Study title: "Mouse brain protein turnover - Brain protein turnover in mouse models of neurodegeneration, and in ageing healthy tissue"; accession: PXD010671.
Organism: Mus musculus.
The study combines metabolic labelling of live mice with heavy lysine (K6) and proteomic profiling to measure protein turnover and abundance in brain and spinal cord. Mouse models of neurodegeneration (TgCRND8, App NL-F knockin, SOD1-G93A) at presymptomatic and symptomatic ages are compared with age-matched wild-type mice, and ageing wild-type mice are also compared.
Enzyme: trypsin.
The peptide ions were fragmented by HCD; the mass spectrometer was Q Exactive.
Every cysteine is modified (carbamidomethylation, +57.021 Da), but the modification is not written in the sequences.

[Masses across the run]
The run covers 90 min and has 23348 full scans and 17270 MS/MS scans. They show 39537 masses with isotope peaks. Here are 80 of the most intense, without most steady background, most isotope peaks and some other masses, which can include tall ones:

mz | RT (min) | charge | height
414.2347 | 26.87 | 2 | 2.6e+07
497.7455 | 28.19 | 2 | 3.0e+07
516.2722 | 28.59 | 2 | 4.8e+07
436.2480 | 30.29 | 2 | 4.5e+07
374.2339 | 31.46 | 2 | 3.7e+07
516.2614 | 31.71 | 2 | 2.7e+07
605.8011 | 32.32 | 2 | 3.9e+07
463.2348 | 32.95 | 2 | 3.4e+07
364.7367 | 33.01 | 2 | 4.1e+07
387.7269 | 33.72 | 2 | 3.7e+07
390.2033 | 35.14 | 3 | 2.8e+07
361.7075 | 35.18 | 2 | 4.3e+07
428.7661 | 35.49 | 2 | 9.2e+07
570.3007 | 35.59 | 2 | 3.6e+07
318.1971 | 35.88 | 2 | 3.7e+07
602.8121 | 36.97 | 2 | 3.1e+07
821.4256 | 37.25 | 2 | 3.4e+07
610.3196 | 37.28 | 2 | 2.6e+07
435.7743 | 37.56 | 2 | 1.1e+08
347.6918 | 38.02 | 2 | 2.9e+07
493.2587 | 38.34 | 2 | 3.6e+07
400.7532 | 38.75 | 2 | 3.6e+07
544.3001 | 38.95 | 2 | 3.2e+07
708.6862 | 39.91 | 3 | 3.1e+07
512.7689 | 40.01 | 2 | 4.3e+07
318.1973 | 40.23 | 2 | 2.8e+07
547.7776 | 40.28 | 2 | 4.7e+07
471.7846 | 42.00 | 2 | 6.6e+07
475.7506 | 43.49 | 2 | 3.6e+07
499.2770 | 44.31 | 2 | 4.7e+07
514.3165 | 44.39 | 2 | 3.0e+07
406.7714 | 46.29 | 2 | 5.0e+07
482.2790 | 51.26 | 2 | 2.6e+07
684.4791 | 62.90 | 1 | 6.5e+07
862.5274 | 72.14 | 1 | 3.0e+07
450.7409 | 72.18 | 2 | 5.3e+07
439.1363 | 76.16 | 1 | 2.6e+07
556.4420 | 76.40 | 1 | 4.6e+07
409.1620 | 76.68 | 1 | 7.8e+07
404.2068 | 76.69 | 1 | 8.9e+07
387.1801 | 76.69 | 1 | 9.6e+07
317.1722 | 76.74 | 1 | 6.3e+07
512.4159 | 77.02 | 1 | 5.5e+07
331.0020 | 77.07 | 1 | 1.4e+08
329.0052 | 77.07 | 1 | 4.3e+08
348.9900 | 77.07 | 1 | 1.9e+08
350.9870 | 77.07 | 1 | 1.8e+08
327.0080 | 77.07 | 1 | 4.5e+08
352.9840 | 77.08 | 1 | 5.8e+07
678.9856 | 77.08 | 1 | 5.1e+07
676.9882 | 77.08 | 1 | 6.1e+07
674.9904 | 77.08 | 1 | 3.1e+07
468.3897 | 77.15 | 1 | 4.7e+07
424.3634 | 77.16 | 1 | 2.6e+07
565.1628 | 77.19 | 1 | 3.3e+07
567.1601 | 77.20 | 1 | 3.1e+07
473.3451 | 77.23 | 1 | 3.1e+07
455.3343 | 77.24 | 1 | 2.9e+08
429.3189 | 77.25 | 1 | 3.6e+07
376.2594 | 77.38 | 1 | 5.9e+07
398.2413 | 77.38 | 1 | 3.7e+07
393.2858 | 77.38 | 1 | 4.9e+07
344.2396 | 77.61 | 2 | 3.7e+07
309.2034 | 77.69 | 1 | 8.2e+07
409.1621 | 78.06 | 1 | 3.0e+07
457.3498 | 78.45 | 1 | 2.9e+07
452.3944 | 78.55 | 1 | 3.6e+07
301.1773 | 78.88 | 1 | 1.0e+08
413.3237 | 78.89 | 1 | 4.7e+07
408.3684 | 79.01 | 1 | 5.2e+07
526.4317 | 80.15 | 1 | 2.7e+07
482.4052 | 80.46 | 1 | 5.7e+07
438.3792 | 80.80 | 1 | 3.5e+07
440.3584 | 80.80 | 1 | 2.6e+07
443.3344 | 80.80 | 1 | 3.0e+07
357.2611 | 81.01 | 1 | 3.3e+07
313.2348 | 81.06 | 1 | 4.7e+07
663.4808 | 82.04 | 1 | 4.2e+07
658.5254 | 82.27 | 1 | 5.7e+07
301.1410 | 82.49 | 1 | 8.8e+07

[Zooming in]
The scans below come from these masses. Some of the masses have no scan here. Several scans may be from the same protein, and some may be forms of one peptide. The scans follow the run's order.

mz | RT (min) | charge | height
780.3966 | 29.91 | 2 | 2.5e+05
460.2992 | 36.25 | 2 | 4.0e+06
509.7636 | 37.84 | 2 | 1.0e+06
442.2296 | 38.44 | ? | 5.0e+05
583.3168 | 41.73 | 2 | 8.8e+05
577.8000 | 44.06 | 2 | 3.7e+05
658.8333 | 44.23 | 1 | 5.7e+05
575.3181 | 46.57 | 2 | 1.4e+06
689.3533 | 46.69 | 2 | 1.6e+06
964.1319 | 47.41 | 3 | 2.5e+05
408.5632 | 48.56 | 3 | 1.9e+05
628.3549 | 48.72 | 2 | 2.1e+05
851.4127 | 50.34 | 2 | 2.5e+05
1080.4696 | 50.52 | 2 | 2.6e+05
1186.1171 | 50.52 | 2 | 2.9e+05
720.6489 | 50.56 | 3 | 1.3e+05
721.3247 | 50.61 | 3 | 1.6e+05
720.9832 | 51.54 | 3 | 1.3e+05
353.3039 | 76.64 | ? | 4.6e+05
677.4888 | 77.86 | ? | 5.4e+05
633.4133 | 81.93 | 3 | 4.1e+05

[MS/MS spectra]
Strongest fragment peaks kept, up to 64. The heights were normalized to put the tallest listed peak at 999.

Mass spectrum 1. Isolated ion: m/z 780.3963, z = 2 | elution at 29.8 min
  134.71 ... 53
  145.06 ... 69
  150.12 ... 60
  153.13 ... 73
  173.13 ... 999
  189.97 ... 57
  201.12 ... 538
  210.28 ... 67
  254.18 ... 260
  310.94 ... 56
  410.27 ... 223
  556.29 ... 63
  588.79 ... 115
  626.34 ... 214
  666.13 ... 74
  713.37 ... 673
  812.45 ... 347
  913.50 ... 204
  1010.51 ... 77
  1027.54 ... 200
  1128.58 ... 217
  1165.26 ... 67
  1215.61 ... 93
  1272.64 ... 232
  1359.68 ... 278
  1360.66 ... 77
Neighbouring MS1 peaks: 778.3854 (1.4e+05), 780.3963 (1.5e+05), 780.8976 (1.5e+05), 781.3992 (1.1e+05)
Suggested sequence: SLSGSTNTVSSEGVTK(+6.02) (very high)
Assignments:
  134.71 ... 53 none
  145.06 ... 69 int SG
  150.12 ... 60 none
  153.13 ... 73 y1
  173.13 ... 999 a2
  189.97 ... 57 none
  201.12 ... 538 b2
  210.28 ... 67 none
  254.18 ... 260 y2
  310.94 ... 56 none
  410.27 ... 223 y4
  556.29 ... 63 y11-NH3 2+
  588.79 ... 115 none
  626.34 ... 214 y6
  666.13 ... 74 none
  713.37 ... 673 y7
  812.45 ... 347 y8
  913.50 ... 204 y9
  1010.51 ... 77 y10-NH3
  1027.54 ... 200 y10
  1128.58 ... 217 y11
  1165.26 ... 67 none
  1215.61 ... 93 y12
  1272.64 ... 232 y13
  1359.68 ... 278 y14
  1360.66 ... 77 none

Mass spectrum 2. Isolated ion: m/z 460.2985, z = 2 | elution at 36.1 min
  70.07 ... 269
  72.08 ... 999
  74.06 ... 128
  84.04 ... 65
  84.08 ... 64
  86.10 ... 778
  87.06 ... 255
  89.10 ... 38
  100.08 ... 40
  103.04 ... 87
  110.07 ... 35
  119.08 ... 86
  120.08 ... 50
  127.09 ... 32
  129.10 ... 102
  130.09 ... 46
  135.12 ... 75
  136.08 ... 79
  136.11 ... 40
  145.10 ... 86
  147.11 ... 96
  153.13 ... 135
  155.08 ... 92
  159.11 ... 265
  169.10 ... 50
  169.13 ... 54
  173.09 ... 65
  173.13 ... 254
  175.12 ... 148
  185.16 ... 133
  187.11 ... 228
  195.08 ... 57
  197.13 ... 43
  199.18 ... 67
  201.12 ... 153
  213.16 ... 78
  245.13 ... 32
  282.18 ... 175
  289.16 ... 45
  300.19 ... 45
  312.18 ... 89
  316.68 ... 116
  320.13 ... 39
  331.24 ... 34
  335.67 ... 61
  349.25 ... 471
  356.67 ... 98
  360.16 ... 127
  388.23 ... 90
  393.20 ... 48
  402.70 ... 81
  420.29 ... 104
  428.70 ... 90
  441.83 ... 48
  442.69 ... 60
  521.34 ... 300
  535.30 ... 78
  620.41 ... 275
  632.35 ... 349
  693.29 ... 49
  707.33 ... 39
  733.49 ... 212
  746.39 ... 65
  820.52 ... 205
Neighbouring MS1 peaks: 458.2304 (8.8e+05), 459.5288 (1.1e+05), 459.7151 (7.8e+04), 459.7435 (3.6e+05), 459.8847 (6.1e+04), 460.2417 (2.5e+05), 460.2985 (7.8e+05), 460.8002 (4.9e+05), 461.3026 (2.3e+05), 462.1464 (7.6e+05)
Suggested sequence: VSLVTAPVK(+6.02) (very high)
Assignments:
  70.07 ... 269 immonium P
  72.08 ... 999 immonium V
  74.06 ... 128 immonium T
  84.04 ... 65 none
  84.08 ... 64 none
  86.10 ... 778 immonium L/I
  87.06 ... 255 none
  89.10 ... 38 none
  100.08 ... 40 none
  103.04 ... 87 none
  110.07 ... 35 none
  119.08 ... 86 none
  120.08 ... 50 none
  127.09 ... 32 none
  129.10 ... 102 none
  130.09 ... 46 none
  135.12 ... 75 y1-H2O
  136.08 ... 79 none
  136.11 ... 40 y1-NH3
  145.10 ... 86 int TA-CO
  147.11 ... 96 none
  153.13 ... 135 y1
  155.08 ... 92 int TA-H2O
  159.11 ... 265 a2
  169.10 ... 50 b2-H2O
  169.13 ... 54 int PV-CO
  173.09 ... 65 int TA
  173.13 ... 254 int SL-CO
  175.12 ... 148 none
  185.16 ... 133 int LV-CO
  187.11 ... 228 b2
  195.08 ... 57 none
  197.13 ... 43 int PV
  199.18 ... 67 none
  201.12 ... 153 int SL
  213.16 ... 78 int LV
  245.13 ... 32 none
  282.18 ... 175 b3-H2O
  289.16 ... 45 none
  300.19 ... 45 b3
  312.18 ... 89 none
  316.68 ... 116 none
  320.13 ... 39 none
  331.24 ... 34 y3-H2O
  335.67 ... 61 none
  349.25 ... 471 y3
  356.67 ... 98 none
  360.16 ... 127 none
  388.23 ... 90 none
  393.20 ... 48 none
  402.70 ... 81 none
  420.29 ... 104 y4
  428.70 ... 90 none
  441.83 ... 48 none
  442.69 ... 60 none
  521.34 ... 300 y5
  535.30 ... 78 none
  620.41 ... 275 y6
  632.35 ... 349 none
  693.29 ... 49 none
  707.33 ... 39 none
  733.49 ... 212 y7
  746.39 ... 65 none
  820.52 ... 205 y8

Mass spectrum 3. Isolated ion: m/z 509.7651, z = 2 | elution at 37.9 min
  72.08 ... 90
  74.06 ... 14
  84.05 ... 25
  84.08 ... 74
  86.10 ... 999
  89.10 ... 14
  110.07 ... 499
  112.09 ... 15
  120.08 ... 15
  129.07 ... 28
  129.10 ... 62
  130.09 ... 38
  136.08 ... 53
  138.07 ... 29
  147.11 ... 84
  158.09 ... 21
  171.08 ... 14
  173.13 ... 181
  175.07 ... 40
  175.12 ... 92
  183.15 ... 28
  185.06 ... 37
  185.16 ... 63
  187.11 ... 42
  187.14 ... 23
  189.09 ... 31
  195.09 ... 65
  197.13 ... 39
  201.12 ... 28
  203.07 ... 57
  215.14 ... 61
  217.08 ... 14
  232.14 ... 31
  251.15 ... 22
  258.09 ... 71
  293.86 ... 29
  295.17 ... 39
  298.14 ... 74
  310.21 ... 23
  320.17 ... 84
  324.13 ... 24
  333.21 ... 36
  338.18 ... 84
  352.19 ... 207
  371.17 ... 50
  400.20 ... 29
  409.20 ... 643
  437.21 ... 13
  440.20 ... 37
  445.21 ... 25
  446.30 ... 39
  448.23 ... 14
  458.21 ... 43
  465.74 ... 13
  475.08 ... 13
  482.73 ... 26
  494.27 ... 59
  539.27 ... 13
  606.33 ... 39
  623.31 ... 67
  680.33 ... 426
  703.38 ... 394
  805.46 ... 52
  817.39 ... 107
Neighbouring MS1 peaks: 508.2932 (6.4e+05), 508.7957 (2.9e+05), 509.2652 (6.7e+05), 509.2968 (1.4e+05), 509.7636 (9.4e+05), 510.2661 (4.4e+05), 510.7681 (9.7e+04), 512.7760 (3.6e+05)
Suggested sequence: DSIPCLSVK (very high)
Assignments:
  72.08 ... 90 immonium V
  74.06 ... 14 none
  84.05 ... 25 none
  84.08 ... 74 immonium K-NH3
  86.10 ... 999 immonium L/I
  89.10 ... 14 none
  110.07 ... 499 none
  112.09 ... 15 none
  120.08 ... 15 none
  129.07 ... 28 none
  129.10 ... 62 y1-H2O
  130.09 ... 38 y1-NH3
  136.08 ... 53 none
  138.07 ... 29 none
  147.11 ... 84 y1
  158.09 ... 21 none
  171.08 ... 14 none
  173.13 ... 181 none
  175.07 ... 40 a2
  175.12 ... 92 none
  183.15 ... 28 none
  185.06 ... 37 b2-H2O
  185.16 ... 63 none
  187.11 ... 42 none
  187.14 ... 23 none
  189.09 ... 31 none
  195.09 ... 65 none
  197.13 ... 39 none
  201.12 ... 28 none
  203.07 ... 57 b2
  215.14 ... 61 y4-NH3 2+
  217.08 ... 14 none
  232.14 ... 31 none
  251.15 ... 22 none
  258.09 ... 71 none
  293.86 ... 29 none
  295.17 ... 39 none
  298.14 ... 74 b3-H2O
  310.21 ... 23 none
  320.17 ... 84 none
  324.13 ... 24 none
  333.21 ... 36 y3
  338.18 ... 84 none
  352.19 ... 207 y6 2+
  371.17 ... 50 int IPC
  400.20 ... 29 none
  409.20 ... 643 none
  437.21 ... 13 none
  440.20 ... 37 none
  445.21 ... 25 none
  446.30 ... 39 y4
  448.23 ... 14 none
  458.21 ... 43 int SIPC
  465.74 ... 13 none
  475.08 ... 13 none
  482.73 ... 26 none
  494.27 ... 59 none
  539.27 ... 13 none
  606.33 ... 39 y5
  623.31 ... 67 none
  680.33 ... 426 none
  703.38 ... 394 y6
  805.46 ... 52 none
  817.39 ... 107 none

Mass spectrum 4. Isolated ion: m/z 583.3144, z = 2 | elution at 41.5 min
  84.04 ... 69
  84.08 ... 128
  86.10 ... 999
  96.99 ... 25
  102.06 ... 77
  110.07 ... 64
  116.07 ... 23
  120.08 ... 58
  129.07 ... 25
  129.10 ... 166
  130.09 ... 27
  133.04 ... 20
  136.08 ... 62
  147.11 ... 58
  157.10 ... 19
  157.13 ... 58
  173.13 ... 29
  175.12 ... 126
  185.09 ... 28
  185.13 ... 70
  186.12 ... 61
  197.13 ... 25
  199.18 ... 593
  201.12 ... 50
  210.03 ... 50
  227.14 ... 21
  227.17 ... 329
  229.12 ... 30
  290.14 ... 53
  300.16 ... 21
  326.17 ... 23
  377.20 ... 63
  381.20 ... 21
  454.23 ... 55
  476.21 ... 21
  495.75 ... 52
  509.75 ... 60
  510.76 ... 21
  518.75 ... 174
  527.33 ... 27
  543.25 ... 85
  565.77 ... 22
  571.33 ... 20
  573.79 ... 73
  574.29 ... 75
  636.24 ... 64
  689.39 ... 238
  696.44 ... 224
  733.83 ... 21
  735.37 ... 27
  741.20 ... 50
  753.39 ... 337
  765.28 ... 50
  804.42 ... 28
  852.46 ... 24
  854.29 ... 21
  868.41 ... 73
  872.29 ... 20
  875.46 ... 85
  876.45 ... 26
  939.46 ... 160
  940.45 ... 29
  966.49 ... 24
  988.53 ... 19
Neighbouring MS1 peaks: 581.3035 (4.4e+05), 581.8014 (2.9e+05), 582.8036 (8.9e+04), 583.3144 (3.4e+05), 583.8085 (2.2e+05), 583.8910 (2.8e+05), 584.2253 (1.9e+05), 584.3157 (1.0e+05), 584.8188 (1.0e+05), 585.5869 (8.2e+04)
Suggested sequence: ILADPLDQM(+15.99)K(+6.02) (very high)
Assignments:
  84.04 ... 69 immonium Q-NH3
  84.08 ... 128 none
  86.10 ... 999 immonium L/I
  96.99 ... 25 none
  102.06 ... 77 none
  110.07 ... 64 none
  116.07 ... 23 none
  120.08 ... 58 none
  129.07 ... 25 none
  129.10 ... 166 none
  130.09 ... 27 none
  133.04 ... 20 none
  136.08 ... 62 none
  147.11 ... 58 none
  157.10 ... 19 none
  157.13 ... 58 int LA-CO
  173.13 ... 29 none
  175.12 ... 126 none
  185.09 ... 28 none
  185.13 ... 70 int LA
  186.12 ... 61 none
  197.13 ... 25 none
  199.18 ... 593 a2
  201.12 ... 50 int LD-CO
  210.03 ... 50 none
  227.14 ... 21 none
  227.17 ... 329 b2
  229.12 ... 30 int LD
  290.14 ... 53 none
  300.16 ... 21 y2
  326.17 ... 23 none
  377.20 ... 63 y6 2+
  381.20 ... 21 none
  454.23 ... 55 none
  476.21 ... 21 none
  495.75 ... 52 none
  509.75 ... 60 none
  510.76 ... 21 none
  518.75 ... 174 none
  527.33 ... 27 none
  543.25 ... 85 y4
  565.77 ... 22 none
  571.33 ... 20 none
  573.79 ... 73 none
  574.29 ... 75 none
  636.24 ... 64 none
  689.39 ... 238 y6-CH4SO
  696.44 ... 224 none
  733.83 ... 21 none
  735.37 ... 27 y6-H2O
  741.20 ... 50 none
  753.39 ... 337 y6
  765.28 ... 50 none
  804.42 ... 28 y7-CH4SO
  852.46 ... 24 none
  854.29 ... 21 none
  868.41 ... 73 y7
  872.29 ... 20 none
  875.46 ... 85 none
  876.45 ... 26 none
  939.46 ... 160 y8
  940.45 ... 29 none
  966.49 ... 24 none
  988.53 ... 19 y9-CH4SO

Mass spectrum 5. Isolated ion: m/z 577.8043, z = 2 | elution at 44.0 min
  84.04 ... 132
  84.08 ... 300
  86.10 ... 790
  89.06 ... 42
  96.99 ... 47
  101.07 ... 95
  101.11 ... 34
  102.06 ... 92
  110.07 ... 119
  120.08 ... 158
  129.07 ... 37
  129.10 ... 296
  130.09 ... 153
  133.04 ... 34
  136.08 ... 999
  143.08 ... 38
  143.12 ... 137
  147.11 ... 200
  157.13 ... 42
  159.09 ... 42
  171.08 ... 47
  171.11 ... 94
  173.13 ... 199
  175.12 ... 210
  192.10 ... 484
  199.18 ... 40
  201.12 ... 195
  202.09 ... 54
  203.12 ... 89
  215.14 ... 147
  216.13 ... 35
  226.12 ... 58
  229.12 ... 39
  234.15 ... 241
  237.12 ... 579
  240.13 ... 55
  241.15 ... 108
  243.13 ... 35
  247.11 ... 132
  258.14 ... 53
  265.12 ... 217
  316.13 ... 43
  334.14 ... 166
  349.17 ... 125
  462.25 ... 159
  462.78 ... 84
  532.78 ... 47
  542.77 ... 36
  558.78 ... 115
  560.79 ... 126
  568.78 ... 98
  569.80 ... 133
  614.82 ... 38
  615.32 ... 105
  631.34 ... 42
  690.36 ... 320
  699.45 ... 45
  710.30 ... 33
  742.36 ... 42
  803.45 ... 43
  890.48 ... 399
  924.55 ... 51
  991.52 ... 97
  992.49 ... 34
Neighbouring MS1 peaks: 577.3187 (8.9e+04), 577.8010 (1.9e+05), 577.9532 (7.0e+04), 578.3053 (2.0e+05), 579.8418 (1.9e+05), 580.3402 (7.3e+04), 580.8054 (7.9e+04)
Suggested sequence: YTSILDLDSK (very high)
Assignments:
  84.04 ... 132 none
  84.08 ... 300 immonium K-NH3
  86.10 ... 790 immonium L/I
  89.06 ... 42 none
  96.99 ... 47 none
  101.07 ... 95 none
  101.11 ... 34 immonium K
  102.06 ... 92 none
  110.07 ... 119 none
  120.08 ... 158 none
  129.07 ... 37 none
  129.10 ... 296 y1-H2O
  130.09 ... 153 y1-NH3
  133.04 ... 34 none
  136.08 ... 999 immonium Y
  143.08 ... 38 none
  143.12 ... 137 none
  147.11 ... 200 y1
  157.13 ... 42 none
  159.09 ... 42 none
  171.08 ... 47 none
  171.11 ... 94 none
  173.13 ... 199 int SI-CO
  175.12 ... 210 none
  192.10 ... 484 none
  199.18 ... 40 none
  201.12 ... 195 int SI
  202.09 ... 54 none
  203.12 ... 89 none
  215.14 ... 147 none
  216.13 ... 35 y2-H2O
  226.12 ... 58 none
  229.12 ... 39 int LD
  234.15 ... 241 y2
  237.12 ... 579 a2
  240.13 ... 55 none
  241.15 ... 108 none
  243.13 ... 35 none
  247.11 ... 132 b2-H2O
  258.14 ... 53 none
  265.12 ... 217 b2
  316.13 ... 43 none
  334.14 ... 166 b3-H2O
  349.17 ... 125 y3
  462.25 ... 159 y4
  462.78 ... 84 none
  532.78 ... 47 none
  542.77 ... 36 none
  558.78 ... 115 none
  560.79 ... 126 none
  568.78 ... 98 none
  569.80 ... 133 none
  614.82 ... 38 none
  615.32 ... 105 none
  631.34 ... 42 none
  690.36 ... 320 y6
  699.45 ... 45 none
  710.30 ... 33 none
  742.36 ... 42 none
  803.45 ... 43 y7
  890.48 ... 399 y8
  924.55 ... 51 none
  991.52 ... 97 y9
  992.49 ... 34 none

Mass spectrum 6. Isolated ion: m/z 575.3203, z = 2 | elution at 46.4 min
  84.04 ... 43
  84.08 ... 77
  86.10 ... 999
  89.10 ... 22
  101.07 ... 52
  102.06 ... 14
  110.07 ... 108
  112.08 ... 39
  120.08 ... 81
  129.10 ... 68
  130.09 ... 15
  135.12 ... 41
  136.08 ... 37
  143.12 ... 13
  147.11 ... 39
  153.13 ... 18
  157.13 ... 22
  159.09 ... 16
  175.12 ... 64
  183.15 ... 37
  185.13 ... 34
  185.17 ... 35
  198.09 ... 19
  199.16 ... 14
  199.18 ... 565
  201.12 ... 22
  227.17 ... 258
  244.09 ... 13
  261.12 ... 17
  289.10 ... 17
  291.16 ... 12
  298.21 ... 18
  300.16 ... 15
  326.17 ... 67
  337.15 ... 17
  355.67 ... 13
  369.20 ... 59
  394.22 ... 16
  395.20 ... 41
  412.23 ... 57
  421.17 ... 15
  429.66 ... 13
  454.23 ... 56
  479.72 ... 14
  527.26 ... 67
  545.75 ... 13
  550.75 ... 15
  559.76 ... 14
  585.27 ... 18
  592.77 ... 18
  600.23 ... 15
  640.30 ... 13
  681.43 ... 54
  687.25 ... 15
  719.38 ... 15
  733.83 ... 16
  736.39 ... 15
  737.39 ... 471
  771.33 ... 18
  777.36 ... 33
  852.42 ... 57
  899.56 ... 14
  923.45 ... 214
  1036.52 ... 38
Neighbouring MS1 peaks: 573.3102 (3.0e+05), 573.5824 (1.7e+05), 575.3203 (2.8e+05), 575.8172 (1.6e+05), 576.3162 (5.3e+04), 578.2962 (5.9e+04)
Compared with scan 4, the neutral mass is about 15.99 Da lighter. The peaks in common include that scan's b2. Shifted by that mass, divided by the ion's charge: that scan's y4 to 527.26, y6 to 737.39, y6 2+ to 369.20, y7 to 852.42, y8 to 923.45.
Suggested sequence: ILADPLDQMK(+6.02) (very high)
Assignments:
  84.04 ... 43 immonium Q-NH3
  84.08 ... 77 none
  86.10 ... 999 immonium L/I
  89.10 ... 22 none
  101.07 ... 52 immonium Q
  102.06 ... 14 none
  110.07 ... 108 none
  112.08 ... 39 none
  120.08 ... 81 none
  129.10 ... 68 none
  130.09 ... 15 none
  135.12 ... 41 y1-H2O
  136.08 ... 37 none
  143.12 ... 13 none
  147.11 ... 39 none
  153.13 ... 18 y1
  157.13 ... 22 int LA-CO
  159.09 ... 16 none
  175.12 ... 64 none
  183.15 ... 37 none
  185.13 ... 34 int LA
  185.17 ... 35 none
  198.09 ... 19 none
  199.16 ... 14 none
  199.18 ... 565 a2
  201.12 ... 22 none
  227.17 ... 258 b2
  244.09 ... 13 int DQ
  261.12 ... 17 none
  289.10 ... 17 none
  291.16 ... 12 none
  298.21 ... 18 b3
  300.16 ... 15 int LAD
  326.17 ... 67 int DPL
  337.15 ... 17 none
  355.67 ... 13 none
  369.20 ... 59 y6 2+
  394.22 ... 16 none
  395.20 ... 41 y3-NH3
  412.23 ... 57 y3
  421.17 ... 15 none
  429.66 ... 13 none
  454.23 ... 56 int PLDQ
  479.72 ... 14 none
  527.26 ... 67 y4
  545.75 ... 13 none
  550.75 ... 15 none
  559.76 ... 14 none
  585.27 ... 18 int PLDQM
  592.77 ... 18 none
  600.23 ... 15 none
  640.30 ... 13 none
  681.43 ... 54 none
  687.25 ... 15 none
  719.38 ... 15 y6-H2O
  733.83 ... 16 none
  736.39 ... 15 none
  737.39 ... 471 y6
  771.33 ... 18 none
  777.36 ... 33 none
  852.42 ... 57 y7
  899.56 ... 14 none
  923.45 ... 214 y8
  1036.52 ... 38 none

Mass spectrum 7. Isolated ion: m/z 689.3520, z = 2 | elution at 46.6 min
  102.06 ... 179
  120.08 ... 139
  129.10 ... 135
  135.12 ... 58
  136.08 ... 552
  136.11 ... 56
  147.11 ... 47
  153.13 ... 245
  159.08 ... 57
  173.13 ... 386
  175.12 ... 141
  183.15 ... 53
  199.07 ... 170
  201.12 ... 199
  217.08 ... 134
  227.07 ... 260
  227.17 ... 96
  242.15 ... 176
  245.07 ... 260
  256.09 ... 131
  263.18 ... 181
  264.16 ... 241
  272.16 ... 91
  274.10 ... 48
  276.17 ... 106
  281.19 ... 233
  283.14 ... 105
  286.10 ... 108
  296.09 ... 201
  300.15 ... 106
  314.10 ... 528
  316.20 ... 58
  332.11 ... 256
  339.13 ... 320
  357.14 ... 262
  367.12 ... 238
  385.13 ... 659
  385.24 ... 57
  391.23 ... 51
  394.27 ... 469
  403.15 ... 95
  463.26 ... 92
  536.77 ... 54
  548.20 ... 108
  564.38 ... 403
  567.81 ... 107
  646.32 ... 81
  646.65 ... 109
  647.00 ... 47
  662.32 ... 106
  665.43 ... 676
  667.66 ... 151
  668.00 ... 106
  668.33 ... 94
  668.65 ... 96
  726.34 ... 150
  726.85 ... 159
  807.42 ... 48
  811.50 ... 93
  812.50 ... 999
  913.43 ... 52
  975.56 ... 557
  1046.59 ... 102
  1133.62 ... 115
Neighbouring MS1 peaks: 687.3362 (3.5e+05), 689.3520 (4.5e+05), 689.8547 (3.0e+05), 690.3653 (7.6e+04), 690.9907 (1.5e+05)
Suggested sequence: EDSAYFTGILQK(+6.02) (very high)
Assignments:
  102.06 ... 179 a1
  120.08 ... 139 immonium F
  129.10 ... 135 none
  135.12 ... 58 y1-H2O
  136.08 ... 552 immonium Y
  136.11 ... 56 y1-NH3
  147.11 ... 47 none
  153.13 ... 245 y1
  159.08 ... 57 int SA
  173.13 ... 386 none
  175.12 ... 141 none
  183.15 ... 53 none
  199.07 ... 170 none
  201.12 ... 199 none
  217.08 ... 134 a2
  227.07 ... 260 b2-H2O
  227.17 ... 96 int IL
  242.15 ... 176 int LQ
  245.07 ... 260 b2
  256.09 ... 131 int DSA-H2O
  263.18 ... 181 y2-H2O
  264.16 ... 241 y2-NH3
  272.16 ... 91 int TGI
  274.10 ... 48 int DSA
  276.17 ... 106 none
  281.19 ... 233 y2
  283.14 ... 105 none
  286.10 ... 108 none
  296.09 ... 201 none
  300.15 ... 106 none
  314.10 ... 528 b3-H2O
  316.20 ... 58 none
  332.11 ... 256 b3
  339.13 ... 320 none
  357.14 ... 262 none
  367.12 ... 238 none
  385.13 ... 659 b4-H2O
  385.24 ... 57 int TGIL
  391.23 ... 51 none
  394.27 ... 469 y3
  403.15 ... 95 b4
  463.26 ... 92 none
  536.77 ... 54 none
  548.20 ... 108 b5-H2O
  564.38 ... 403 y5
  567.81 ... 107 none
  646.32 ... 81 none
  646.65 ... 109 none
  647.00 ... 47 none
  662.32 ... 106 none
  665.43 ... 676 y6
  667.66 ... 151 none
  668.00 ... 106 none
  668.33 ... 94 none
  668.65 ... 96 none
  726.34 ... 150 none
  726.85 ... 159 none
  807.42 ... 48 none
  811.50 ... 93 none
  812.50 ... 999 y7
  913.43 ... 52 none
  975.56 ... 557 y8
  1046.59 ... 102 y9
  1133.62 ... 115 y10

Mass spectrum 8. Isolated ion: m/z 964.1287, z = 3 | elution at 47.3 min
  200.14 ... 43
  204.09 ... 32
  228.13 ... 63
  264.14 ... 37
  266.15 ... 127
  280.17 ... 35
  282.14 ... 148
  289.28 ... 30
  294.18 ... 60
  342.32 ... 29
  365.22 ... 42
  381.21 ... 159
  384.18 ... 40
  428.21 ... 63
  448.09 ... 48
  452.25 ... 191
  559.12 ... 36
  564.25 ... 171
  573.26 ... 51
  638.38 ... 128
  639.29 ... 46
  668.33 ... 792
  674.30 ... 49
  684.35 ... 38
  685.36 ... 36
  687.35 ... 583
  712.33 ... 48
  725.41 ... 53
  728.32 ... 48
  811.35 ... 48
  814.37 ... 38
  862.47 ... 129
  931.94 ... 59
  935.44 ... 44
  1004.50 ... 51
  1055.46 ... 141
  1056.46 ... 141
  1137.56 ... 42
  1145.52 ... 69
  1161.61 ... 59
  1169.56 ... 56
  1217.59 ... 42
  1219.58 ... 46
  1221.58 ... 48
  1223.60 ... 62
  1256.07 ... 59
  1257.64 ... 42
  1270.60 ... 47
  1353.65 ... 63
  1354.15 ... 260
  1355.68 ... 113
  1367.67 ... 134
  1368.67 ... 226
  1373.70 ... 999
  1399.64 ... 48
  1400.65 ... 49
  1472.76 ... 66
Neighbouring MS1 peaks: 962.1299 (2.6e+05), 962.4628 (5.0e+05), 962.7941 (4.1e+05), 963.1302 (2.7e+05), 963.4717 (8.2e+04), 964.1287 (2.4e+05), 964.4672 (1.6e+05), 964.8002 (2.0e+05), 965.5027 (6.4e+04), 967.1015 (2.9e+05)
Suggested sequence: SPPVAM(+15.99)ETASTGMAAVPDALDHSPSSTLK(+6.02) (moderate) / SPPVAMETASTGM(+15.99)AAVPDALDHSPSSTLK(+6.02) (very low)
Assignments, assuming the first:
  200.14 ... 43 none
  204.09 ... 32 none
  228.13 ... 63 none
  264.14 ... 37 b3-H2O
  266.15 ... 127 none
  280.17 ... 35 none
  282.14 ... 148 b3
  289.28 ... 30 none
  294.18 ... 60 int PPV
  342.32 ... 29 none
  365.22 ... 42 int PPVA
  381.21 ... 159 b4
  384.18 ... 40 none
  428.21 ... 63 none
  448.09 ... 48 none
  452.25 ... 191 b5
  559.12 ... 36 none
  564.25 ... 171 none
  573.26 ... 51 none
  638.38 ... 128 y6
  639.29 ... 46 none
  668.33 ... 792 none
  674.30 ... 49 none
  684.35 ... 38 none
  685.36 ... 36 none
  687.35 ... 583 y13 2+
  712.33 ... 48 none
  725.41 ... 53 y7
  728.32 ... 48 b7
  811.35 ... 48 b8-H2O
  814.37 ... 38 none
  862.47 ... 129 y8
  931.94 ... 59 none
  935.44 ... 44 none
  1004.50 ... 51 none
  1055.46 ... 141 none
  1056.46 ... 141 none
  1137.56 ... 42 y23-H2O 2+
  1145.52 ... 69 b12
  1161.61 ... 59 y11
  1169.56 ... 56 none
  1217.59 ... 42 none
  1219.58 ... 46 none
  1221.58 ... 48 none
  1223.60 ... 62 none
  1256.07 ... 59 none
  1257.64 ... 42 none
  1270.60 ... 47 none
  1353.65 ... 63 y27 2+
  1354.15 ... 260 none
  1355.68 ... 113 y13-H2O
  1367.67 ... 134 none
  1368.67 ... 226 none
  1373.70 ... 999 y13
  1399.64 ... 48 none
  1400.65 ... 49 none
  1472.76 ... 66 y14

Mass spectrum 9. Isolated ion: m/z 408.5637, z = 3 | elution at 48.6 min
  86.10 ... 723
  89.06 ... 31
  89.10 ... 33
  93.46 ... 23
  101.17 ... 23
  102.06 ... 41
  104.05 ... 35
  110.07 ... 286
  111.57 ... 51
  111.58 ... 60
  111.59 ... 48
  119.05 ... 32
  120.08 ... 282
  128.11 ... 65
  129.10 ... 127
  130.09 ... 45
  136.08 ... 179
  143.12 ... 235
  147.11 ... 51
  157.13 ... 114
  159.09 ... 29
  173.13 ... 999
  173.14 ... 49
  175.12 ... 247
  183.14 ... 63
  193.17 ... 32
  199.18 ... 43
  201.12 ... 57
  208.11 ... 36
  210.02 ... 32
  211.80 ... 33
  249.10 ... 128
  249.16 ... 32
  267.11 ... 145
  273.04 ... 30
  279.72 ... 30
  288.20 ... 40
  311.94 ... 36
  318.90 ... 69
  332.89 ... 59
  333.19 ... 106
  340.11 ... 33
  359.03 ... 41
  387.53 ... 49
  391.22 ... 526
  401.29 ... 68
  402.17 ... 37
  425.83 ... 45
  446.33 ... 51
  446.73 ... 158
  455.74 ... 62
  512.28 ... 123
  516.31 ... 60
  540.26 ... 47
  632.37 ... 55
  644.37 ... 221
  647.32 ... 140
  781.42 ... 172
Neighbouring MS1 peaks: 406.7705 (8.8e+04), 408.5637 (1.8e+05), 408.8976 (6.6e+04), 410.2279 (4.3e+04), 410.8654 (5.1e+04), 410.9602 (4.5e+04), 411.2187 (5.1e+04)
Suggested sequence: SIIEHQDLLR (very high)
Assignments:
  86.10 ... 723 immonium L/I
  89.06 ... 31 none
  89.10 ... 33 none
  93.46 ... 23 none
  101.17 ... 23 none
  102.06 ... 41 immonium E
  104.05 ... 35 none
  110.07 ... 286 immonium H
  111.57 ... 51 none
  111.58 ... 60 none
  111.59 ... 48 none
  119.05 ... 32 none
  120.08 ... 282 none
  128.11 ... 65 none
  129.10 ... 127 none
  130.09 ... 45 none
  136.08 ... 179 none
  143.12 ... 235 none
  147.11 ... 51 none
  157.13 ... 114 none
  159.09 ... 29 none
  173.13 ... 999 a2
  173.14 ... 49 none
  175.12 ... 247 y1
  183.14 ... 63 none
  193.17 ... 32 none
  199.18 ... 43 none
  201.12 ... 57 b2
  208.11 ... 36 none
  210.02 ... 32 none
  211.80 ... 33 none
  249.10 ... 128 none
  249.16 ... 32 none
  267.11 ... 145 none
  273.04 ... 30 none
  279.72 ... 30 none
  288.20 ... 40 y2
  311.94 ... 36 none
  318.90 ... 69 none
  332.89 ... 59 none
  333.19 ... 106 none
  340.11 ... 33 none
  359.03 ... 41 none
  387.53 ... 49 none
  391.22 ... 526 y6 2+
  401.29 ... 68 y3
  402.17 ... 37 none
  425.83 ... 45 none
  446.33 ... 51 none
  446.73 ... 158 y7-H2O 2+
  455.74 ... 62 y7 2+
  512.28 ... 123 y8 2+
  516.31 ... 60 y4
  540.26 ... 47 none
  632.37 ... 55 none
  644.37 ... 221 y5
  647.32 ... 140 none
  781.42 ... 172 y6

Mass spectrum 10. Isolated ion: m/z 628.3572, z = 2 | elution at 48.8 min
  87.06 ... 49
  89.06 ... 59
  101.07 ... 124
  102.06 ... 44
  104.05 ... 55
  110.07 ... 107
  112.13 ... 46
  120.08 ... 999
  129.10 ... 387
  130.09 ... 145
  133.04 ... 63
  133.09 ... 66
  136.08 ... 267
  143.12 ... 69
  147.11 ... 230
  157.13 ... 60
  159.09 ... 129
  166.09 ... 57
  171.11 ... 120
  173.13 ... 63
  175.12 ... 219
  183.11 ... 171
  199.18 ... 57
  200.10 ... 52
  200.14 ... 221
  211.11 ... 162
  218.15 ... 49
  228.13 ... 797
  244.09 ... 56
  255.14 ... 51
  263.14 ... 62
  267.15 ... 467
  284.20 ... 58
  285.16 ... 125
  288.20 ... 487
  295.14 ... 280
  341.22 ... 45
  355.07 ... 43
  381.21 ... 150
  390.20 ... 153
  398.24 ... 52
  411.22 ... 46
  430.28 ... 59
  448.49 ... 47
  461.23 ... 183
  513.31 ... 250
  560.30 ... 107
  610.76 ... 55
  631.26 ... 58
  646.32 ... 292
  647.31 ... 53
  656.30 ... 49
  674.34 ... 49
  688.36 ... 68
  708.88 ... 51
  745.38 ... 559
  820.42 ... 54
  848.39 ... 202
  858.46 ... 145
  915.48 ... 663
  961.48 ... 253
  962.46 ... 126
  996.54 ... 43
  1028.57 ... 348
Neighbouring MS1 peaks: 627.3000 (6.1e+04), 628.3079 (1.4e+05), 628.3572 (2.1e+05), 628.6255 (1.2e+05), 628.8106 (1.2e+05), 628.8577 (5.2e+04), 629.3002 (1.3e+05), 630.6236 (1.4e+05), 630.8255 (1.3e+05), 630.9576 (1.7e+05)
Suggested sequence: LNLGLVNEDIR (very high)
Assignments:
  87.06 ... 49 immonium N
  89.06 ... 59 none
  101.07 ... 124 none
  102.06 ... 44 immonium E
  104.05 ... 55 none
  110.07 ... 107 none
  112.13 ... 46 none
  120.08 ... 999 none
  129.10 ... 387 none
  130.09 ... 145 none
  133.04 ... 63 none
  133.09 ... 66 none
  136.08 ... 267 none
  143.12 ... 69 none
  147.11 ... 230 none
  157.13 ... 60 none
  159.09 ... 129 none
  166.09 ... 57 none
  171.11 ... 120 none
  173.13 ... 63 none
  175.12 ... 219 y1
  183.11 ... 171 none
  199.18 ... 57 none
  200.10 ... 52 none
  200.14 ... 221 a2
  211.11 ... 162 b2-NH3
  218.15 ... 49 none
  228.13 ... 797 b2
  244.09 ... 56 none
  255.14 ... 51 none
  263.14 ... 62 none
  267.15 ... 467 none
  284.20 ... 58 int LGL
  285.16 ... 125 int NLG
  288.20 ... 487 y2
  295.14 ... 280 none
  341.22 ... 45 b3
  355.07 ... 43 none
  381.21 ... 150 b4-NH3
  390.20 ... 153 none
  398.24 ... 52 b4
  411.22 ... 46 none
  430.28 ... 59 none
  448.49 ... 47 none
  461.23 ... 183 none
  513.31 ... 250 none
  560.30 ... 107 none
  610.76 ... 55 none
  631.26 ... 58 none
  646.32 ... 292 y5
  647.31 ... 53 none
  656.30 ... 49 none
  674.34 ... 49 none
  688.36 ... 68 none
  708.88 ... 51 none
  745.38 ... 559 y6
  820.42 ... 54 none
  848.39 ... 202 none
  858.46 ... 145 y7
  915.48 ... 663 y8
  961.48 ... 253 none
  962.46 ... 126 none
  996.54 ... 43 none
  1028.57 ... 348 y9

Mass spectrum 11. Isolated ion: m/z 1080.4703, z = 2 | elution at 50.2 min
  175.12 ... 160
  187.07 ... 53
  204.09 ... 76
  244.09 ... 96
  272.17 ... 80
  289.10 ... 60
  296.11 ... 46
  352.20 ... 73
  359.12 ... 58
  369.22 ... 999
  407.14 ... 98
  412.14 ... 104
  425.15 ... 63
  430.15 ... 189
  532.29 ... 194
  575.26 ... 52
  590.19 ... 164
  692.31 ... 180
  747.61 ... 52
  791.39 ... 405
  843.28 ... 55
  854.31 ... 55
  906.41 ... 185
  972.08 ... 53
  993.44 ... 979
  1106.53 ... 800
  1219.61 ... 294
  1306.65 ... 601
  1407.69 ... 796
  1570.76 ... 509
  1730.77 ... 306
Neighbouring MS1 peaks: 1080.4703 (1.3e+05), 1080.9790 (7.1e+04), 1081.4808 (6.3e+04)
Suggested sequence: DGEGACYTSLISDVCYPPR (very high)
Assignments:
  175.12 ... 160 y1
  187.07 ... 53 int GE
  204.09 ... 76 none
  244.09 ... 96 int GEG
  272.17 ... 80 y2
  289.10 ... 60 int GAC
  296.11 ... 46 none
  352.20 ... 73 y3-NH3
  359.12 ... 58 b4
  369.22 ... 999 y3
  407.14 ... 98 int CYT-H2O
  412.14 ... 104 b5-H2O
  425.15 ... 63 int CYT
  430.15 ... 189 b5
  532.29 ... 194 y4
  575.26 ... 52 none
  590.19 ... 164 b6
  692.31 ... 180 y5
  747.61 ... 52 none
  791.39 ... 405 y6
  843.28 ... 55 none
  854.31 ... 55 none
  906.41 ... 185 y7
  972.08 ... 53 none
  993.44 ... 979 y8
  1106.53 ... 800 y9
  1219.61 ... 294 y10
  1306.65 ... 601 y11
  1407.69 ... 796 y12
  1570.76 ... 509 y13
  1730.77 ... 306 y14

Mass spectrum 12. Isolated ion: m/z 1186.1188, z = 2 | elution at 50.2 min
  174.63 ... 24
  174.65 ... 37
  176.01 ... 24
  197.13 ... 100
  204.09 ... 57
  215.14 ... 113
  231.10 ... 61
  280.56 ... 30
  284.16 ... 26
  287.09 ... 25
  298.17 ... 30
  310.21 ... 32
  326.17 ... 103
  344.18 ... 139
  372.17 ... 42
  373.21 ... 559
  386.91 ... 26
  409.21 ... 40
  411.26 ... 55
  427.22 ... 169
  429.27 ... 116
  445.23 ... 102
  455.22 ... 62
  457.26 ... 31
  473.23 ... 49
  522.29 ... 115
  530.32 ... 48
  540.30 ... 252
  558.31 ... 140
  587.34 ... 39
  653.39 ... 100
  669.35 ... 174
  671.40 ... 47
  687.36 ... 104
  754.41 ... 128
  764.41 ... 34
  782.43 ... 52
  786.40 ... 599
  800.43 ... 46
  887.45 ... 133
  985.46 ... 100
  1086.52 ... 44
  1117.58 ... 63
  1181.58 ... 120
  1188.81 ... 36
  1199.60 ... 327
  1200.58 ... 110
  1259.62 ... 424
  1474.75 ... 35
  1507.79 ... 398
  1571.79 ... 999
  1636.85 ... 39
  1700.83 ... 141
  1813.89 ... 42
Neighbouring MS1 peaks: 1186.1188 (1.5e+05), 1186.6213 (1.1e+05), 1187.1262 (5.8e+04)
Suggested sequence: ITLTEIEPPLM(+15.99)TATQETIPEK (high)
Assignments:
  174.63 ... 24 none
  174.65 ... 37 none
  176.01 ... 24 none
  197.13 ... 100 b2-H2O
  204.09 ... 57 none
  215.14 ... 113 b2
  231.10 ... 61 int TE
  280.56 ... 30 none
  284.16 ... 26 none
  287.09 ... 25 none
  298.17 ... 30 none
  310.21 ... 32 b3-H2O
  326.17 ... 103 int LTE-H2O
  344.18 ... 139 int LTE
  372.17 ... 42 int EIE
  373.21 ... 559 y3
  386.91 ... 26 none
  409.21 ... 40 none
  411.26 ... 55 b4-H2O
  427.22 ... 169 none
  429.27 ... 116 b4
  445.23 ... 102 int TLTE
  455.22 ... 62 none
  457.26 ... 31 int LTEI
  473.23 ... 49 int TEIE
  522.29 ... 115 none
  530.32 ... 48 a5
  540.30 ... 252 b5-H2O
  558.31 ... 140 b5
  587.34 ... 39 y5
  653.39 ... 100 b6-H2O
  669.35 ... 174 none
  671.40 ... 47 b6
  687.36 ... 104 none
  754.41 ... 128 y14-CH4SO 2+
  764.41 ... 34 none
  782.43 ... 52 b7-H2O
  786.40 ... 599 y14 2+
  800.43 ... 46 b7
  887.45 ... 133 none
  985.46 ... 100 none
  1086.52 ... 44 none
  1117.58 ... 63 y10
  1181.58 ... 120 none
  1188.81 ... 36 none
  1199.60 ... 327 none
  1200.58 ... 110 none
  1259.62 ... 424 none
  1474.75 ... 35 y13
  1507.79 ... 398 y14-CH4SO
  1571.79 ... 999 y14
  1636.85 ... 39 y15-CH4SO
  1700.83 ... 141 y15
  1813.89 ... 42 none

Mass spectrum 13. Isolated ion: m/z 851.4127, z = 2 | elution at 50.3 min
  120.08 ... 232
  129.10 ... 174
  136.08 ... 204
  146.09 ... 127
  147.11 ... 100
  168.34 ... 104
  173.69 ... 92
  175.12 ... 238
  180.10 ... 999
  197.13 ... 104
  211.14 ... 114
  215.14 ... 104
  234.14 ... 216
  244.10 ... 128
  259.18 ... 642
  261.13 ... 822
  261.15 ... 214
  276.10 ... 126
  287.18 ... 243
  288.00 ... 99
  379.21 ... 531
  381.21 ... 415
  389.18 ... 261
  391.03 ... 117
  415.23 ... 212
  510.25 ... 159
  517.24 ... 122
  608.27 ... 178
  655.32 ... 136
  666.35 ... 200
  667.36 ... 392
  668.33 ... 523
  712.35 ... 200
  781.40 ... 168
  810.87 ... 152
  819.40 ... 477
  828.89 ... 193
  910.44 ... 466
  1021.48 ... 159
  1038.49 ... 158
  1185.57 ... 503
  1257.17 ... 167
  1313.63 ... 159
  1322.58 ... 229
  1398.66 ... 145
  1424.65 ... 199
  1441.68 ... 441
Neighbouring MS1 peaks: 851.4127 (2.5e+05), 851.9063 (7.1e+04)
Suggested sequence: IM(+15.99)QQFQELSAEFSK (very high)
Assignments:
  120.08 ... 232 immonium F
  129.10 ... 174 y1-H2O
  136.08 ... 204 none
  146.09 ... 127 none
  147.11 ... 100 y1
  168.34 ... 104 none
  173.69 ... 92 none
  175.12 ... 238 none
  180.10 ... 999 none
  197.13 ... 104 b2-CH4SO
  211.14 ... 114 none
  215.14 ... 104 none
  234.14 ... 216 y2
  244.10 ... 128 none
  259.18 ... 642 none
  261.13 ... 822 b2
  261.15 ... 214 none
  276.10 ... 126 int M(+15.99)Q
  287.18 ... 243 none
  288.00 ... 99 none
  379.21 ... 531 none
  381.21 ... 415 y3
  389.18 ... 261 b3
  391.03 ... 117 none
  415.23 ... 212 none
  510.25 ... 159 y4
  517.24 ... 122 b4
  608.27 ... 178 none
  655.32 ... 136 none
  666.35 ... 200 none
  667.36 ... 392 none
  668.33 ... 523 y6
  712.35 ... 200 y12-H2O 2+
  781.40 ... 168 y7
  810.87 ... 152 none
  819.40 ... 477 none
  828.89 ... 193 none
  910.44 ... 466 y8
  1021.48 ... 159 y9-NH3
  1038.49 ... 158 y9
  1185.57 ... 503 y10
  1257.17 ... 167 none
  1313.63 ... 159 y11
  1322.58 ... 229 none
  1398.66 ... 145 none
  1424.65 ... 199 y12-NH3
  1441.68 ... 441 y12

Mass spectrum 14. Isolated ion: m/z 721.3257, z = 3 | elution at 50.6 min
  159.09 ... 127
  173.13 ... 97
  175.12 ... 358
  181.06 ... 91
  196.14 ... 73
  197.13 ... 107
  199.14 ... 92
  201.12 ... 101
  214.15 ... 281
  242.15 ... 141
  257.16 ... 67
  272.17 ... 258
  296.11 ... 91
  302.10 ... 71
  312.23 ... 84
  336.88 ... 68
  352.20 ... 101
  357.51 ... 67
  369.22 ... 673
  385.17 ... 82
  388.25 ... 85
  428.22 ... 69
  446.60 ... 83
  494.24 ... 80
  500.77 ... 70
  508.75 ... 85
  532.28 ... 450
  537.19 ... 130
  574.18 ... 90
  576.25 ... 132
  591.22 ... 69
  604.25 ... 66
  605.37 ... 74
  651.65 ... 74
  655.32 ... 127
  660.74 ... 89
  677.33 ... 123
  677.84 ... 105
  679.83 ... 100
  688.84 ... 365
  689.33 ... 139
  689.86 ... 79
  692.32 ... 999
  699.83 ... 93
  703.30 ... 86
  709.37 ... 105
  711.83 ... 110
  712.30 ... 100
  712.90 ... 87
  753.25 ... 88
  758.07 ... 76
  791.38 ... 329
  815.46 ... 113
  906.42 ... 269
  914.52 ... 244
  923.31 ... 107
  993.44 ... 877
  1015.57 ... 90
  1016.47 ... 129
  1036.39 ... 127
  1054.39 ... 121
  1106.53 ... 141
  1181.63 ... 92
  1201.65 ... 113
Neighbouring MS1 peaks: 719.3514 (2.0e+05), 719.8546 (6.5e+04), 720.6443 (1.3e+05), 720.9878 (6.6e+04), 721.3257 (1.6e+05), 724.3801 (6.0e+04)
Suggested sequence: DGEGACYTSLISDVCYPPR isolated at M+2 (very high)
Assignments:
  159.09 ... 127 none
  173.13 ... 97 int SL-CO
  175.12 ... 358 y1
  181.06 ... 91 none
  196.14 ... 73 none
  197.13 ... 107 none
  199.14 ... 92 none
  201.12 ... 101 int SL
  214.15 ... 281 none
  242.15 ... 141 none
  257.16 ... 67 none
  272.17 ... 258 y2
  296.11 ... 91 none
  302.10 ... 71 b3
  312.23 ... 84 none
  336.88 ... 68 none
  352.20 ... 101 y3-NH3
  357.51 ... 67 none
  369.22 ... 673 y3
  385.17 ... 82 none
  388.25 ... 85 none
  428.22 ... 69 none
  446.60 ... 83 none
  494.24 ... 80 none
  500.77 ... 70 none
  508.75 ... 85 none
  532.28 ... 450 y4
  537.19 ... 130 none
  574.18 ... 90 none
  576.25 ... 132 none
  591.22 ... 69 none
  604.25 ... 66 none
  605.37 ... 74 none
  651.65 ... 74 none
  655.32 ... 127 none
  660.74 ... 89 none
  677.33 ... 123 none
  677.84 ... 105 none
  679.83 ... 100 none
  688.84 ... 365 none
  689.33 ... 139 none
  689.86 ... 79 none
  692.32 ... 999 y5
  699.83 ... 93 none
  703.30 ... 86 none
  709.37 ... 105 none
  711.83 ... 110 none
  712.30 ... 100 none
  712.90 ... 87 none
  753.25 ... 88 b7
  758.07 ... 76 none
  791.38 ... 329 y6
  815.46 ... 113 none
  906.42 ... 269 y7
  914.52 ... 244 none
  923.31 ... 107 b9-H2O
  993.44 ... 877 y8
  1015.57 ... 90 none
  1016.47 ... 129 none
  1036.39 ... 127 b10-H2O
  1054.39 ... 121 none
  1106.53 ... 141 y9
  1181.63 ... 92 none
  1201.65 ... 113 none

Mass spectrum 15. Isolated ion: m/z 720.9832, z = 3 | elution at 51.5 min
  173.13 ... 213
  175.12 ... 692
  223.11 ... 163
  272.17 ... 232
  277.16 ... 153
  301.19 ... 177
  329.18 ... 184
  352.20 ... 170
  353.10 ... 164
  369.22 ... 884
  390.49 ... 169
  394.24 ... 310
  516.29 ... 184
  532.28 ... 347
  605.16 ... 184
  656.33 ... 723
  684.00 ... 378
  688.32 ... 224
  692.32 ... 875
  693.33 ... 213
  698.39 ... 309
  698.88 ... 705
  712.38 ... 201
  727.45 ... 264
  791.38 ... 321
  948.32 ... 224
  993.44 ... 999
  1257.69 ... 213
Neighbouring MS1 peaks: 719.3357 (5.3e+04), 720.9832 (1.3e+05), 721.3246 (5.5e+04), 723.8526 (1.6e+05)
Suggested sequence: DGEGACYTSLISDVCYPPR isolated at M+1 (high)
Assignments:
  173.13 ... 213 none
  175.12 ... 692 y1
  223.11 ... 163 none
  272.17 ... 232 y2
  277.16 ... 153 none
  301.19 ... 177 none
  329.18 ... 184 none
  352.20 ... 170 y3-NH3
  353.10 ... 164 none
  369.22 ... 884 y3
  390.49 ... 169 none
  394.24 ... 310 none
  516.29 ... 184 none
  532.28 ... 347 y4
  605.16 ... 184 none
  656.33 ... 723 none
  684.00 ... 378 none
  688.32 ... 224 none
  692.32 ... 875 y5
  693.33 ... 213 none
  698.39 ... 309 none
  698.88 ... 705 none
  712.38 ... 201 none
  727.45 ... 264 none
  791.38 ... 321 y6
  948.32 ... 224 none
  993.44 ... 999 y8
  1257.69 ... 213 none

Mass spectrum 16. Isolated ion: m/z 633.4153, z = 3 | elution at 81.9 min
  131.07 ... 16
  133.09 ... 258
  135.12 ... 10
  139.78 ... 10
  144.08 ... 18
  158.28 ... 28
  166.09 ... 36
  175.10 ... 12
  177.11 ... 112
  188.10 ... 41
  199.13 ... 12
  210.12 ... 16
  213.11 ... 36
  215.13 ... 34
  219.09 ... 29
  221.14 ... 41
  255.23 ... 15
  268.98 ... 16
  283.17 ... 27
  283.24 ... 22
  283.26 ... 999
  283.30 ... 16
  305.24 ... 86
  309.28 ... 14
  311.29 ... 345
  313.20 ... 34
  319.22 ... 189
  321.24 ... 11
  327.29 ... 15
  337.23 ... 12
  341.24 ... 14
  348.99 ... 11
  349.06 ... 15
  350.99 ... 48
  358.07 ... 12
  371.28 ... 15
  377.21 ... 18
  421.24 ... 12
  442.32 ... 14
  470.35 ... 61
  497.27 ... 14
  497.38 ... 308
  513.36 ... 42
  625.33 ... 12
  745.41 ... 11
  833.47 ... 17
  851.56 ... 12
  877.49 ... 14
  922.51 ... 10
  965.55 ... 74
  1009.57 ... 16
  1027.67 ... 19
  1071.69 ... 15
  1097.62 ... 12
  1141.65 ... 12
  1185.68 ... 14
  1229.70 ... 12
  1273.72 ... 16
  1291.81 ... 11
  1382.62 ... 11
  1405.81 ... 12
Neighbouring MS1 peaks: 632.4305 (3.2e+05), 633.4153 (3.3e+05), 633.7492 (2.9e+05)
Suggested sequence: unidentified

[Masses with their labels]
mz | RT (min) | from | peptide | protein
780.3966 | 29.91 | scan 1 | SLSGSTNTVSSEGVTK(+6.02) | Stxbp5l
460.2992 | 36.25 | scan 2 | VSLVTAPVK(+6.02) | Rtn1
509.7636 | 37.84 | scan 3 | DSIPCLSVK | Stxbp5l
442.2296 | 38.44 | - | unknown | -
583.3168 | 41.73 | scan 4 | ILADPLDQM(+15.99)K(+6.02) | Rtn1
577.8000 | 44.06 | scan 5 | YTSILDLDSK | Smcr8
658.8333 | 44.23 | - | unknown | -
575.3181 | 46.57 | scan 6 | ILADPLDQMK(+6.02) | Rtn1
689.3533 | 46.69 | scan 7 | EDSAYFTGILQK(+6.02) | Rtn1
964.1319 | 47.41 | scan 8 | SPPVAM(+15.99)ETASTGMAAVPDALDHSPSSTLK(+6.02) (site uncertain) | Rtn1
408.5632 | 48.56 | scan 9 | SIIEHQDLLR | Smcr8
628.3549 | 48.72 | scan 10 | LNLGLVNEDIR | Smcr8
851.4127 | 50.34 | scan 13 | IM(+15.99)QQFQELSAEFSK | Smcr8
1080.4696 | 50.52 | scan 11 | DGEGACYTSLISDVCYPPR | Rtn1
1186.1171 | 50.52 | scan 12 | ITLTEIEPPLM(+15.99)TATQETIPEK | Rtn1
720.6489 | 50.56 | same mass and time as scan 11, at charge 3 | DGEGACYTSLISDVCYPPR | Rtn1
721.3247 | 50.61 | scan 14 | DGEGACYTSLISDVCYPPR isolated at M+2 | Rtn1
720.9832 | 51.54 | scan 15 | DGEGACYTSLISDVCYPPR isolated at M+1 | Rtn1
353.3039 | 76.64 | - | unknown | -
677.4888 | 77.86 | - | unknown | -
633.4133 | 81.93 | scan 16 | unknown | -

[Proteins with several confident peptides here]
- Scans 1 and 3: 2 peptides of Syntaxin-binding protein 5-like (Stxbp5l, Q5DQR4). These scans cover residues 588-612 of its 1185 residues.
- Scans 2, 4, 6, 7, 8, 11, 12, 14 and 15: 6 peptides of Reticulon-1 (Rtn1, Q8K0T0). These scans cover residues 70-129, 181-190 and 274-303 of its 780 residues.
- Scans 5, 9, 10 and 13: 4 peptides of Guanine nucleotide exchange protein SMCR8 (Smcr8, Q3UMB5). These scans cover residues 165-178, 242-251, 804-813 and 888-898 of its 935 residues.